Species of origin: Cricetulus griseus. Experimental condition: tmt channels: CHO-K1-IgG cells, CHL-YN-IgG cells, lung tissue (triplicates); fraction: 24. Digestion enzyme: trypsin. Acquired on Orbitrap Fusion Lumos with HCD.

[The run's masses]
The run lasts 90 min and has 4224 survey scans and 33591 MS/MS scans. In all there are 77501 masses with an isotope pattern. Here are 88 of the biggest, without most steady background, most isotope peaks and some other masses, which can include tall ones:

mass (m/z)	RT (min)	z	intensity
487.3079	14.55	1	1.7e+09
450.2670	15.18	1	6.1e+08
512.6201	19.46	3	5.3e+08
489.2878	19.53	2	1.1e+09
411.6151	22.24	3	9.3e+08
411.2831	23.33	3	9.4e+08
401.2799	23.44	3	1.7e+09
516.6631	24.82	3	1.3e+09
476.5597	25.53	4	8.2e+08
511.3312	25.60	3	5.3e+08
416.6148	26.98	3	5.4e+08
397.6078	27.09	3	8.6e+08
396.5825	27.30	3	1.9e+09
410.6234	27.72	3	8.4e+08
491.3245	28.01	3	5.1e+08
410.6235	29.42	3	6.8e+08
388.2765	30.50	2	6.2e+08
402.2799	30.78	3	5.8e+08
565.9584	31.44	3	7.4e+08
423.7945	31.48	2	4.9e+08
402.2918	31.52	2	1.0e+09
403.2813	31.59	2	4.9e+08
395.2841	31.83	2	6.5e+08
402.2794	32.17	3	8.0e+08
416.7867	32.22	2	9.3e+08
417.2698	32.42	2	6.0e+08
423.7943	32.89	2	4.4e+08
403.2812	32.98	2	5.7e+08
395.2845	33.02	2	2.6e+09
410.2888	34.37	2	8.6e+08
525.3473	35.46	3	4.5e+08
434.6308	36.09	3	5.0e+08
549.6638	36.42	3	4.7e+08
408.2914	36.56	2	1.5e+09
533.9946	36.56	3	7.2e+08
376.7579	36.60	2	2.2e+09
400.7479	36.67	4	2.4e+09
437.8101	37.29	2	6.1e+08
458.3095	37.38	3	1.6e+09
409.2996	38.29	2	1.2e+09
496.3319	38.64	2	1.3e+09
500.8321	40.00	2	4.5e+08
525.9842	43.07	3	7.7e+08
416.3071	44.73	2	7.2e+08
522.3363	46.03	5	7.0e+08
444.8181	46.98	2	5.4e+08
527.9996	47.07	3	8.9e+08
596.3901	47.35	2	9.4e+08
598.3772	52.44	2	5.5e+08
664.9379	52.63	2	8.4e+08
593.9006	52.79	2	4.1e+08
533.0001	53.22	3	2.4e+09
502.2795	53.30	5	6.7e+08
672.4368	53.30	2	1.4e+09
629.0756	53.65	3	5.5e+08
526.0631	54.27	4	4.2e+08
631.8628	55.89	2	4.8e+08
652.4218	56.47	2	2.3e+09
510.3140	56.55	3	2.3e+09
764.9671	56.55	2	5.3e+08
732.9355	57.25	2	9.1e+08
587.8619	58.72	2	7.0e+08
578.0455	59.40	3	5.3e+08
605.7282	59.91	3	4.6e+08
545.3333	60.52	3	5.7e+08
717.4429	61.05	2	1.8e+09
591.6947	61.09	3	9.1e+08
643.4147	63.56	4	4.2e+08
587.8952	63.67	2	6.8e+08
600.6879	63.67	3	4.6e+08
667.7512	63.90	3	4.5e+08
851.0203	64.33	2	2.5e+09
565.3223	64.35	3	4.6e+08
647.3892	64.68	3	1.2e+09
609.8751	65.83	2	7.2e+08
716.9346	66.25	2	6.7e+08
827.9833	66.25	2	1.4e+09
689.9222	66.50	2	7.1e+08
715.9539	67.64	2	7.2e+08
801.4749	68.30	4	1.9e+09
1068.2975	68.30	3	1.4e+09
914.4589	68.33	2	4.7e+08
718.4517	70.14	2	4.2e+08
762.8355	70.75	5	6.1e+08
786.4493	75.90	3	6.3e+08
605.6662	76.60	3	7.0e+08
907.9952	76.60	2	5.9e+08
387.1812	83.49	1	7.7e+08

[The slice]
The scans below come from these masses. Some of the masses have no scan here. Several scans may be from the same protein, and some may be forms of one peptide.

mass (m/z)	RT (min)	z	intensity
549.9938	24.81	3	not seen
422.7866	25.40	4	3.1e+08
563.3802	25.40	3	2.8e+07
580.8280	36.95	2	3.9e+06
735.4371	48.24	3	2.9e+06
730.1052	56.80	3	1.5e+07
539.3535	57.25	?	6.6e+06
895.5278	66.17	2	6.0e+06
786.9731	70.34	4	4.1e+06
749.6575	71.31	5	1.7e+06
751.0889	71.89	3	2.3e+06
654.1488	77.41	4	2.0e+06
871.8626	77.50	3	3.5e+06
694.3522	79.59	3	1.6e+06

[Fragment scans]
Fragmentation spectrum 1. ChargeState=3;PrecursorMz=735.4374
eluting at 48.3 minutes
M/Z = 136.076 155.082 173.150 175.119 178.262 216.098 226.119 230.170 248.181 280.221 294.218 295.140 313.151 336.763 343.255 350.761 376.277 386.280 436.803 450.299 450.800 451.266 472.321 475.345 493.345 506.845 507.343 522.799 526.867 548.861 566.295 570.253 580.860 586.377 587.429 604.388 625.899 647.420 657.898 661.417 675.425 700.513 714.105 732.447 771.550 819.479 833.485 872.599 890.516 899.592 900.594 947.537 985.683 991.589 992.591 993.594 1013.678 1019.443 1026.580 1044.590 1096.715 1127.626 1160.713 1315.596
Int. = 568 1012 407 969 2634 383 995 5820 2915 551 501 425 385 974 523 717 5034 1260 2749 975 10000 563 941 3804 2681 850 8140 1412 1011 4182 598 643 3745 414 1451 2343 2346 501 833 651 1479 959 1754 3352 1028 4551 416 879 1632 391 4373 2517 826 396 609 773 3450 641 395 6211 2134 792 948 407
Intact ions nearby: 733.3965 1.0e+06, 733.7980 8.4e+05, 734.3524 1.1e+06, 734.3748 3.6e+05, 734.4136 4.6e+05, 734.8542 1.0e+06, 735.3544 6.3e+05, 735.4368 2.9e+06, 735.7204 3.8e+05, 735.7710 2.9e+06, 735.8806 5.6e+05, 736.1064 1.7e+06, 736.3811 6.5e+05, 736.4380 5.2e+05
Putative IDs:
1) (+229.16)-K(+229.16)IAELM(+15.99)PGASGAEVK(+229.16) (confidence 99%)
Source protein: 26S protease regulatory subunit 8 (I79_008315, G3HCU8)
Fragment annotation:
450.80  b4(2+)
507.34  b5(2+)
1044.59  y9
230.17  tag ion
376.28  y1
819.48  y6
900.59  b4
475.35  y2
580.86  b6(2+)
1013.68  b5
732.45  y5
947.54  y8
604.39  y3
1096.72  b6-CH4SO
714.11  p-CH4SO(3+)
890.52  y7
675.43  y4
587.43  b1
522.80  y9(2+)
386.28  b3(2+)
771.55  b3
155.08  int. PG
226.12  int. PGA
700.51  b2
1160.71  b6
872.60  a4
657.90  b8(2+)
985.68  a5
1127.63  y10-CH4SO
350.76  b2(2+)
294.22  b1(2+)
586.38  y3-H2O
1026.58  y9-H2O
313.15  int. PGAS
216.10  int. GAS

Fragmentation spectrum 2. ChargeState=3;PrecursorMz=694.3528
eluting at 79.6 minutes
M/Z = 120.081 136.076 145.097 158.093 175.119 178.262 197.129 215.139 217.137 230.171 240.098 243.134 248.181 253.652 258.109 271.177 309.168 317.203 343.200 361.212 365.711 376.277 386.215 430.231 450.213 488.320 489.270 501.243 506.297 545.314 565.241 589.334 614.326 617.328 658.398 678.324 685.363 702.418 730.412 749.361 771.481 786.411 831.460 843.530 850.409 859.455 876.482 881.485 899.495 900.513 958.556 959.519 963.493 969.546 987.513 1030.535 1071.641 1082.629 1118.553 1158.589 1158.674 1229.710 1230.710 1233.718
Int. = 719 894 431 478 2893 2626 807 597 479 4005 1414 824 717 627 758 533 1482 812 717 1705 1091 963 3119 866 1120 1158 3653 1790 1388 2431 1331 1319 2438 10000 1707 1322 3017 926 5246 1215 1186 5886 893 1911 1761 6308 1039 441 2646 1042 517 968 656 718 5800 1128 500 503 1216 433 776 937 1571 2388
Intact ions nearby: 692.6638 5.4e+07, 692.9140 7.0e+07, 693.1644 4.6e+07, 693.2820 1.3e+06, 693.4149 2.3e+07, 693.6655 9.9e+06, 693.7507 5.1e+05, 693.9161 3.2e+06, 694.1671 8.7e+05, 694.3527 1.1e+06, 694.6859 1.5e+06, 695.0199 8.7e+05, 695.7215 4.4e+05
Putative IDs:
1) (+229.16)-MQQLEQMLTALDQM(+15.99)R (confidence 99%)
Source protein: Signal transducer and activator of transcription (I79_011713, G3HLW9)
Fragment annotation:
617.33  b3
859.46  b5
786.41  y7-CH4SO
987.51  b6
730.41  b4
230.17  tag ion
489.27  b2
386.22  y3-CH4SO
685.36  y6-CH4SO
175.12  y1
899.50  y8-CH4SO
614.33  y5-CH4SO
501.24  y4-CH4SO
850.41  y7
361.21  b1
240.10  int. EQ-H2O
565.24  y4
678.32  y5
589.33  a3
1118.55  b7
749.36  y6
1030.54  y9-CH4SO
450.21  y3
959.52  a6
702.42  a4
831.46  a5
243.13  int. LE
197.13  int. LT-H2O
258.11  int. EQ
963.49  y8
215.14  int. LT
158.09  y1-NH3
1158.59  y10-CH4SO
Likely interfering peptide: (+229.16)-SLDLIESLLR (2+, m/z 694.42): y4 488.32, b3 545.31, b4 658.40, b5 771.48, y7 843.53, y8 958.56, y9 1071.64

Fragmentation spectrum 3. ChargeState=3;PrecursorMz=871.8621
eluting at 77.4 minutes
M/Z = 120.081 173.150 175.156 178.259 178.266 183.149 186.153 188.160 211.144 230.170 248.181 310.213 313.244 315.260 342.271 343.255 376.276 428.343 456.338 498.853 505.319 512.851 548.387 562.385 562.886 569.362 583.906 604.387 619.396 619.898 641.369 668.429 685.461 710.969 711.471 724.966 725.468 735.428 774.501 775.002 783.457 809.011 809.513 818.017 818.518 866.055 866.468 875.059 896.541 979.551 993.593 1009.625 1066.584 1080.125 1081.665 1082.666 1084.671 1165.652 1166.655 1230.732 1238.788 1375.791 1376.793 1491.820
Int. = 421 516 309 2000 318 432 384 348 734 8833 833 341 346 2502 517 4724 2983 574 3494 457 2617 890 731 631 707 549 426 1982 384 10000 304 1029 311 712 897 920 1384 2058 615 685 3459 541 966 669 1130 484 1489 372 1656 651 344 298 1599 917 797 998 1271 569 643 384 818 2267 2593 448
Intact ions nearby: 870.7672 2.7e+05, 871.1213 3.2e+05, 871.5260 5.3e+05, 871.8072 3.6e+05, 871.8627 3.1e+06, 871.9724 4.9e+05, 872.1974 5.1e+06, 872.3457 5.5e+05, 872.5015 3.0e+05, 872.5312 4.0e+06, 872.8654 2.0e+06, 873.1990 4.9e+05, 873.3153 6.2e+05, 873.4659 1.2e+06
Putative IDs:
1) (+229.16)-ILPNK(+229.16)VDPLVSLMMVEK(+229.16) (confidence 99%)
Source protein: 26S protease regulatory subunit 8 (I79_008315, G3HCU8)
Fragment annotation:
619.90  b7(2+)
230.17  tag ion
343.26  b1
456.34  b2
783.46  int. PNK(+229.16)VD
376.28  y1
505.32  y2
1376.79  y10 M+1
315.26  a1
1375.79  y10
735.43  y4
604.39  y3
1066.58  y7
866.47  y5
725.47  b9(2+) M+1
818.52  b11(2+) M+1
668.43  b8(2+)
809.51  b11-H2O(2+) M+1
724.97  b9(2+)
512.85  b5(2+)
1238.79  b7
211.14  int. LP
562.89  b6(2+) M+1
775.00  b10(2+) M+1
818.02  b11(2+)
979.55  y6
1166.66  y8 M+1
562.39  b6(2+)
774.50  b10(2+)
428.34  a2
1165.65  y8
569.36  int. PNK(+229.16)
809.01  b11-H2O(2+)
183.15  int. LP-CO
310.21  int. PLV
641.37  int. PLVSLM

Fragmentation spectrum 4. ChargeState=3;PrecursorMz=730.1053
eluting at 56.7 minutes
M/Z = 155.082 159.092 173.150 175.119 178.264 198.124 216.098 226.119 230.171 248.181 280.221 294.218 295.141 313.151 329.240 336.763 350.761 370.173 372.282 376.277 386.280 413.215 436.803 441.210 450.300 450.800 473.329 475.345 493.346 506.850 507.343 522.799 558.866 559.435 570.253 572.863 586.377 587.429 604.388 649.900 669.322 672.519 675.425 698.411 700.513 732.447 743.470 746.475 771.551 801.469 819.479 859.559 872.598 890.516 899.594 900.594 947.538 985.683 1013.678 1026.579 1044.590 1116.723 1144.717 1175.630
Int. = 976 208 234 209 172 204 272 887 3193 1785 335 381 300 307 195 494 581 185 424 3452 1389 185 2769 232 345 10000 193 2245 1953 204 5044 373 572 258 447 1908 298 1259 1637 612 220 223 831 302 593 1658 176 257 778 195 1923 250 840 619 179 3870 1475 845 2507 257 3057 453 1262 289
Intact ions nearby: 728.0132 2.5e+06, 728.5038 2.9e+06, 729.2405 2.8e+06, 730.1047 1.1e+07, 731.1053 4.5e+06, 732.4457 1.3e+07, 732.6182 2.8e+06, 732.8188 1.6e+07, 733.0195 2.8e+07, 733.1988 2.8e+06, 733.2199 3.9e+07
Against scan 1, this peptide measures about 16.00 Da lighter. Recurring here: that scan's y3, y4, y5, y6, y7, y8, y9 and y9(2+). Moved by the same mass, divided by the ion's charge: scan 1's b6 to 1144.72, b6(2+) to 572.86, b8(2+) to 649.90.
Putative IDs:
1) (+229.16)-K(+229.16)IAELMPGASGAEVK(+229.16) (confidence 99%)
Source protein: 26S protease regulatory subunit 8 (I79_008315, G3HCU8)
Fragment annotation:
450.80  b4(2+)
507.34  b5(2+)
900.59  b4
376.28  y1
230.17  tag ion
1044.59  y9
1013.68  b5
475.35  y2
819.48  y6
572.86  b6(2+)
732.45  y5
604.39  y3
947.54  y8
386.28  b3(2+)
1144.72  b6
587.43  b1
155.08  int. PG
226.12  int. PGA
985.68  a5
872.60  a4
675.43  y4
771.55  b3
890.52  y7
649.90  b8(2+)
700.51  b2
350.76  b2(2+)
1116.72  a6
294.22  b1(2+)
522.80  y9(2+)
313.15  int. PGAS
586.38  y3-H2O
1175.63  y10
216.10  int. GAS
559.44  a1
1026.58  y9-H2O
441.21  int. PGASGA
672.52  a2
801.47  y6-H2O
370.17  int. PGASG

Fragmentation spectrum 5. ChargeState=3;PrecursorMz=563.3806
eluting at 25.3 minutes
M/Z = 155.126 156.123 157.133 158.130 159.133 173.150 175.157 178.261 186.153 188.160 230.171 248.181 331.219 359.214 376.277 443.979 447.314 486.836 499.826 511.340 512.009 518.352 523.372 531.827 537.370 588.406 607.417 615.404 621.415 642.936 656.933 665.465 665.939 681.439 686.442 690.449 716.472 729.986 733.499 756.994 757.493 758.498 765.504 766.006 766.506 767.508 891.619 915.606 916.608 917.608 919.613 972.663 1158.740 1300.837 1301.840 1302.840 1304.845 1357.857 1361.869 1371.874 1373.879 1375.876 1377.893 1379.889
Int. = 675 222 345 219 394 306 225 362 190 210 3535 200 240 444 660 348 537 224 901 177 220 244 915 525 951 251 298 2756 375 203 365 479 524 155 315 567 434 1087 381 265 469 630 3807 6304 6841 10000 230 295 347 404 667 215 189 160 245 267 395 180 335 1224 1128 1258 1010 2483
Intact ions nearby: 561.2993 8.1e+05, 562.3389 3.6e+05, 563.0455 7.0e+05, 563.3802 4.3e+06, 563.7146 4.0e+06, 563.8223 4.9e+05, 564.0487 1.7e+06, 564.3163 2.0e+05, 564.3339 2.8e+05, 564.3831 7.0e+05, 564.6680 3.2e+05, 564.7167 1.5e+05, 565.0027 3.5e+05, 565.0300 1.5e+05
Putative IDs:
1) (+229.16)-EK(+229.16)K(+229.16)PAAK(+229.16) (confidence 90%)
Source protein: 60S ribosomal protein L6 (LOC100770677, A0A3L7HPP8)
Fragment annotation:
230.17  tag ion
615.40  y4
537.37  b3(2+)
376.28  y1
447.31  y2
665.47  y6(2+)
359.21  b1
716.47  b2
621.42  b5(2+)
656.93  b6(2+)
443.98  y6(3+)
518.35  y3
331.22  a1
486.84  y5(2+)
972.66  y5

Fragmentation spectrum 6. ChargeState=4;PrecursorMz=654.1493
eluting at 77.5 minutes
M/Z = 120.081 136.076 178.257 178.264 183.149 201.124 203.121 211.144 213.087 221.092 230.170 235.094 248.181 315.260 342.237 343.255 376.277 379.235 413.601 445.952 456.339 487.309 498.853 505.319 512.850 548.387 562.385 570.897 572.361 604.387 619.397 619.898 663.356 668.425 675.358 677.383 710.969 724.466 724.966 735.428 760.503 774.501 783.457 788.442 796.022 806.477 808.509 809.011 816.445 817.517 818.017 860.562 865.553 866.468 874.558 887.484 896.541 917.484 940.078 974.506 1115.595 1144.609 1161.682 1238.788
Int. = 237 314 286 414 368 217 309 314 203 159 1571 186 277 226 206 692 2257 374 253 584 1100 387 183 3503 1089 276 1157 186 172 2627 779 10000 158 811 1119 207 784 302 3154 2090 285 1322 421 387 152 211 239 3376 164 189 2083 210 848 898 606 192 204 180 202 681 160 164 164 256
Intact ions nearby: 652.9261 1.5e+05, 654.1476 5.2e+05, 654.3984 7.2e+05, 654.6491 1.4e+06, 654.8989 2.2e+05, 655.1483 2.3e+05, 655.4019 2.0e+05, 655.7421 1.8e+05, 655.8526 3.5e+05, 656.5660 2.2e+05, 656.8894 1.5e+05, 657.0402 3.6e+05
The same neutral mass as scan 3, in a different charge state and at about the same time. The peaks in common include that scan's b9(2+), b10(2+), b11(2+), y1, y2, y3, y4 and y5.
Putative IDs:
1) (+229.16)-ILPNK(+229.16)VDPLVSLMMVEK(+229.16) (confidence 99%)
Source protein: 26S protease regulatory subunit 8 (I79_008315, G3HCU8)
Fragment annotation:
619.90  b7(2+)
505.32  y2
809.01  b11-H2O(2+)
724.97  b9(2+)
604.39  y3
376.28  y1
735.43  y4
818.02  b11(2+)
230.17  tag ion
774.50  b10(2+)
562.39  b6(2+)
456.34  b2
512.85  b5(2+)
866.47  y5
865.55  b12-H2O(2+)
668.43  b8(2+)
343.26  b1
874.56  b12(2+)
783.46  int. PNK(+229.16)VD
487.31  y2-H2O
183.15  int. LP-CO
211.14  int. LP
1238.79  b7
315.26  a1
201.12  int. SL
213.09  int. DP
940.08  b13(2+)
572.36  int. K(+229.16)VD

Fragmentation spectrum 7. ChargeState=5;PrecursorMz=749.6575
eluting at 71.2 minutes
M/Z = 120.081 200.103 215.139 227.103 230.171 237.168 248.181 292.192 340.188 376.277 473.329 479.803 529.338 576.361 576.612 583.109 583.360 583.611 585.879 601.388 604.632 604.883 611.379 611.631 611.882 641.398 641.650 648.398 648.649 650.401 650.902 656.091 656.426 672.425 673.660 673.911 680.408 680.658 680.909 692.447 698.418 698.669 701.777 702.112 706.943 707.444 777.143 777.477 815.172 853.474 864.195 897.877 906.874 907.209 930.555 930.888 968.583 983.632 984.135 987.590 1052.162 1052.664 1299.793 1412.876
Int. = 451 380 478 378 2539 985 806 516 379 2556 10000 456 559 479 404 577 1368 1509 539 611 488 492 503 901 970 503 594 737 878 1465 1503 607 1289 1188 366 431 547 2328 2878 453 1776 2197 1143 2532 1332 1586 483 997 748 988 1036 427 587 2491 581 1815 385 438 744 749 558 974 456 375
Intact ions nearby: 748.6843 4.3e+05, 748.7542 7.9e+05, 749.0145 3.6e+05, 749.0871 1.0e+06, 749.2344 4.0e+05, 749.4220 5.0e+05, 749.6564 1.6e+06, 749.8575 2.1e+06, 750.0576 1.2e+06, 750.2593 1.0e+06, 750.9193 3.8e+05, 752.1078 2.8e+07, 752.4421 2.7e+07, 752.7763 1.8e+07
Putative IDs:
1) (+229.16)-EIK(+229.16)EVIELPVK(+229.16)HPELFEALGIAQPK(+229.16) (confidence 99%)
Source protein: 26S protease regulatory subunit 8 (I79_008315, G3HCU8)
Fragment annotation:
473.33  y2
376.28  y1
230.17  tag ion
702.11  b12(3+) M+1
930.89  b18(3+) M+1
707.44  b8(2+) M+1
650.90  b7(2+) M+1
650.40  b7(2+)
706.94  b8(2+)
656.43  b11(3+) M+1
672.43  y4
701.78  b12(3+)
777.48  b14(3+) M+1
237.17  y2(2+)
1052.66  b12(2+) M+1
984.14  b11(2+) M+1
601.39  y3
656.09  b11(3+)
906.87  b17(3+)
930.56  b18(3+)
529.34  b5(2+)
1052.16  b12(2+)
585.88  b6(2+)
641.40  b7-H2O(2+)
777.14  b14(3+)
479.80  b4(2+)
1299.79  b7
120.08  imm. F
983.63  b11(2+)
340.19  int. ELP
1412.88  b8

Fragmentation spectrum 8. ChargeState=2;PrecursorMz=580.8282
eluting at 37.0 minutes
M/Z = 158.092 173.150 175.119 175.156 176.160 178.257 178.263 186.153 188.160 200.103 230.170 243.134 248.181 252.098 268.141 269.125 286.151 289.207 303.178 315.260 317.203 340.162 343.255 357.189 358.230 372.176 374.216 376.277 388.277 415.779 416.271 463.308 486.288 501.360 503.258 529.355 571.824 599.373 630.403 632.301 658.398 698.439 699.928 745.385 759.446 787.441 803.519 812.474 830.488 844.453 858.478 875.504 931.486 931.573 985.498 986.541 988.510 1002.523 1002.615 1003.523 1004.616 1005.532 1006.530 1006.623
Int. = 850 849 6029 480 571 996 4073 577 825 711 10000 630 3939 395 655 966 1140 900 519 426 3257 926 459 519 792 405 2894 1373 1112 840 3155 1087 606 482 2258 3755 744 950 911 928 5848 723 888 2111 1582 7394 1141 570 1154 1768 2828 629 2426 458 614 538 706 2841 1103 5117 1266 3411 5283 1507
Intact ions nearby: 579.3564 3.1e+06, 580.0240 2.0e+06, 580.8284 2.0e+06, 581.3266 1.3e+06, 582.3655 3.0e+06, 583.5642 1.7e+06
Putative IDs:
1) (+229.16)-SVLEEAQR (confidence 99%)
Source protein: Oxysterol-binding protein (Osbpl5, A0A8C2LZ61)
Fragment annotation:
230.17  tag ion
787.44  b5
175.12  y1
658.40  b4
529.36  b3
317.20  b1
416.27  b2
374.22  y3
858.48  b6
503.26  y4
745.39  y6
844.45  y7
759.45  a5
830.49  a6
286.15  y2-NH3
388.28  a2
632.30  y5
630.40  a4
289.21  a1
158.09  y1-NH3
571.82  p-H2O(2+)
200.10  int. AQ
243.13  int. LE
986.54  b7
303.18  y2
357.19  y3-NH3
501.36  a3
372.18  int. LEE

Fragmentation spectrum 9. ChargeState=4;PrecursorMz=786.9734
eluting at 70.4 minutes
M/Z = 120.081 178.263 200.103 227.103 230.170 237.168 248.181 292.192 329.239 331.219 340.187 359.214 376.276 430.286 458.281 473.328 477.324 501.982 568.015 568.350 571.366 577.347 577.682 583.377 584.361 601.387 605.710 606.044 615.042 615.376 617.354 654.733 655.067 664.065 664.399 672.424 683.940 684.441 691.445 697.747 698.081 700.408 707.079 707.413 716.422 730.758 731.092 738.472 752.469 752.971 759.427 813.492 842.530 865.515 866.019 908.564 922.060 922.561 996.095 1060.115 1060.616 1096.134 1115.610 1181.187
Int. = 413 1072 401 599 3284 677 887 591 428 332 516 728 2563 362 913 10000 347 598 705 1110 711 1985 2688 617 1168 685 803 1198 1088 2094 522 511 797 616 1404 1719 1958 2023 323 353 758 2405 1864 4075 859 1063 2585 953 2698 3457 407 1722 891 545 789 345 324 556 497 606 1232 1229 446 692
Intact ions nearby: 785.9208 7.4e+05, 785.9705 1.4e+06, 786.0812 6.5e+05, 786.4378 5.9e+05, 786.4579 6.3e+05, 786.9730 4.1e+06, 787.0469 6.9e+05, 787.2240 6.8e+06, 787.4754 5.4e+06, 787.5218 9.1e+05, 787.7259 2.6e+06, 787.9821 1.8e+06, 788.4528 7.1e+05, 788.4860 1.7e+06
Against scan 7, this peptide measures about 599.39 Da lighter. Shared peaks include scan 7's y1, y2, y2(2+), y3 and y4. Shifted by that mass, divided by the ion's charge: scan 7's b7 to 700.41 (b4 here), b8 to 813.49 (b5 here), b11(2+) to 683.94 (b8(2+) here), b12(2+) to 752.47 (b9(2+) here), b12(3+) to 501.98 (b9(3+) here).
Putative IDs:
1) (+229.16)-EVIELPVK(+229.16)HPELFEALGIAQPK(+229.16) (confidence 99%)
Source protein: 26S protease regulatory subunit 8 (I79_008315, G3HCU8)
Fragment annotation:
473.33  y2
707.41  b14(3+) M+1
752.97  b9(2+) M+1
230.17  tag ion
752.47  b9(2+)
577.68  b11(3+) M+1
731.09  b15(3+) M+1
376.28  y1
700.41  b4
615.38  b12(3+) M+1
684.44  b8(2+) M+1
577.35  b11(3+)
683.94  b8(2+)
707.08  b14(3+)
813.49  b5
672.42  y4
664.40  b13(3+) M+1
1060.62  b14(2+) M+1
584.36  y3-NH3
615.04  b12(3+)
730.76  b15(3+)
458.28  b2
842.53  y6
866.02  b11(2+) M+1
359.21  b1
571.37  b3
601.39  y3
237.17  y2(2+)
583.38  y3-H2O
664.07  b13(3+)
1060.12  b14(2+)
227.10  int. PE
501.98  b9(3+)
922.56  b12(2+) M+1
865.52  b11(2+)
340.19  int. ELP
120.08  imm. F
200.10  int. AQ
430.29  a2
331.22  a1
922.06  b12(2+)
691.45  int. PVK(+229.16)H

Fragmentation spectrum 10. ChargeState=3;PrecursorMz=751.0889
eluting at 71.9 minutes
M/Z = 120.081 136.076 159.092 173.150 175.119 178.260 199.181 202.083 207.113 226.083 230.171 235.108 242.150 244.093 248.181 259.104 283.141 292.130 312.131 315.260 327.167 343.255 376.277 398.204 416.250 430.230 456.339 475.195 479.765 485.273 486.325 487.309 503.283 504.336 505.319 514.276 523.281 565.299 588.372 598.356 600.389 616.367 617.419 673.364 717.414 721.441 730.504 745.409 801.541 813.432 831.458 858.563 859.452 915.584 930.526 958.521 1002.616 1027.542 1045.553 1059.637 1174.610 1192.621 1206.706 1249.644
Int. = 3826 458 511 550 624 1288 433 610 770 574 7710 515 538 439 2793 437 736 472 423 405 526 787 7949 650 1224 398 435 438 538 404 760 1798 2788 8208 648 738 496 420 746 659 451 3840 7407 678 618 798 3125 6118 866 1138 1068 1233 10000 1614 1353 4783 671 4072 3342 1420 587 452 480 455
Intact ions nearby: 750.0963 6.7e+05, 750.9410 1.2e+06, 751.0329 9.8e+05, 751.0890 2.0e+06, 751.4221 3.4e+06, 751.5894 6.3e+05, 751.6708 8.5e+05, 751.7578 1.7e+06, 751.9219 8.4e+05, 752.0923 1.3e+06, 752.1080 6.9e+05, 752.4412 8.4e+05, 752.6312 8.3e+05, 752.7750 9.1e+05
Putative IDs:
1) (+229.16)-WSIENVSFGSGGALLQK(+229.16) (confidence 99%)
Source protein: Nicotinamide phosphoribosyltransferase (H671_5g14874, A0A061I092)
Fragment annotation:
859.45  b5
504.34  y2
376.28  y1
230.17  tag ion
617.42  y3
745.41  b4
958.52  b6
1027.54  b7-H2O
616.37  b3
120.08  imm. F
1045.55  b7
730.50  y4
503.28  b2
487.31  y2-NH3
915.58  y7
1059.64  y9
930.53  a6
858.56  y6
416.25  b1
831.46  a5
801.54  y5
207.11  int. SF-CO
486.33  y2-H2O
588.37  a3
1002.62  y8
598.36  b3-H2O
717.41  a4
202.08  int. GSG
1174.61  b8-H2O
226.08  int. EN-H2O
242.15  int. LQ
235.11  int. SF
159.09  imm. W
1206.71  y10
292.13  int. SFG
1249.64  b9
1192.62  b8
600.39  y3-NH3
244.09  int. EN
259.10  int. GSGG
485.27  b2-H2O

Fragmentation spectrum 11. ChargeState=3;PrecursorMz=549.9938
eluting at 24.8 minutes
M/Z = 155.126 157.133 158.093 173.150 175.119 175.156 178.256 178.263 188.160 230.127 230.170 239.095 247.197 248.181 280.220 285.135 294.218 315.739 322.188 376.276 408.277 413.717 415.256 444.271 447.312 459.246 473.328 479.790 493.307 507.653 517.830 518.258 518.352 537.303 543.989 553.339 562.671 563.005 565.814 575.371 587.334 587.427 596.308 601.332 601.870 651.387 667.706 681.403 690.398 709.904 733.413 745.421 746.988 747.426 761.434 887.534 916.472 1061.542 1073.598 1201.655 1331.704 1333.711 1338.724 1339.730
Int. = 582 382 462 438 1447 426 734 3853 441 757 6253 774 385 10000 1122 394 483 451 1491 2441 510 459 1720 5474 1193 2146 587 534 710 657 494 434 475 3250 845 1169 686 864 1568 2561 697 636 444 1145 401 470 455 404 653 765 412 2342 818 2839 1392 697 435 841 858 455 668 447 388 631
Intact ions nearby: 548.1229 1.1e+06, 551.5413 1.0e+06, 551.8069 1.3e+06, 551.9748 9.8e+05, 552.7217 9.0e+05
Putative IDs:
1) (+229.16)-K(+229.16)AGGDADGAAK(+229.16) (confidence 99%)
Source protein: 60S ribosomal protein L6 (LOC100770677, A0A3L7HPP8)
Fragment annotation:
230.17  tag ion
444.27  b5(2+)
537.30  b7(2+)
575.37  y4
376.28  y1
565.81  b8(2+)
761.43  y6
447.31  y2
601.33  b9(2+)
1073.60  b7
543.99  p-H2O(3+)
1061.54  y10
887.53  b5
690.40  y5
587.43  b1
479.79  b6(2+)
294.22  b1(2+)
518.35  y3
1201.66  b9

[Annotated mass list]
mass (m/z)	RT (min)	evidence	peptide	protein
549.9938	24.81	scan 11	(+229.16)-K(+229.16)AGGDADGAAK(+229.16)	60S ribosomal protein L6 (A0A3L7HPP8)
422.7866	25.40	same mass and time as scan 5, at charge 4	(+229.16)-EK(+229.16)K(+229.16)PAAK(+229.16)	60S ribosomal protein L6 (A0A3L7HPP8)
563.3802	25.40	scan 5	(+229.16)-EK(+229.16)K(+229.16)PAAK(+229.16)	60S ribosomal protein L6 (A0A3L7HPP8)
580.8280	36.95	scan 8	(+229.16)-SVLEEAQR	Osbpl5
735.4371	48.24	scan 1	(+229.16)-K(+229.16)IAELM(+15.99)PGASGAEVK(+229.16)	26S protease regulatory subunit 8 (G3HCU8)
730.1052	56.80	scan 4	(+229.16)-K(+229.16)IAELMPGASGAEVK(+229.16)	26S protease regulatory subunit 8 (G3HCU8)
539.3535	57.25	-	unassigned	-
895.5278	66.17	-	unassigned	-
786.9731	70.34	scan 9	(+229.16)-EVIELPVK(+229.16)HPELFEALGIAQPK(+229.16)	26S protease regulatory subunit 8 (G3HCU8)
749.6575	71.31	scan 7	(+229.16)-EIK(+229.16)EVIELPVK(+229.16)HPELFEALGIAQPK(+229.16)	26S protease regulatory subunit 8 (G3HCU8)
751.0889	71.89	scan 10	(+229.16)-WSIENVSFGSGGALLQK(+229.16)	Nicotinamide phosphoribosyltransferase (A0A061I092)
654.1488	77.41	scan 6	(+229.16)-ILPNK(+229.16)VDPLVSLMMVEK(+229.16)	26S protease regulatory subunit 8 (G3HCU8)
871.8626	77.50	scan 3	(+229.16)-ILPNK(+229.16)VDPLVSLMMVEK(+229.16)	26S protease regulatory subunit 8 (G3HCU8)
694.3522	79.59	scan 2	(+229.16)-MQQLEQMLTALDQM(+15.99)R	Signal transducer and activator of transcription (G3HLW9)

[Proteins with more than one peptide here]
- Scans 1, 3, 4, 6, 7 and 9: 4 peptides of 26S protease regulatory subunit 8 (I79_008315, G3HCU8). These scans cover residues 143-159, 177-201 and 363-377 of its 423 residues.
- Scans 5 and 11: 2 peptides of 60S ribosomal protein L6 (LOC100770677, A0A3L7HPP8). These scans cover residues 13-30 of its 291 residues.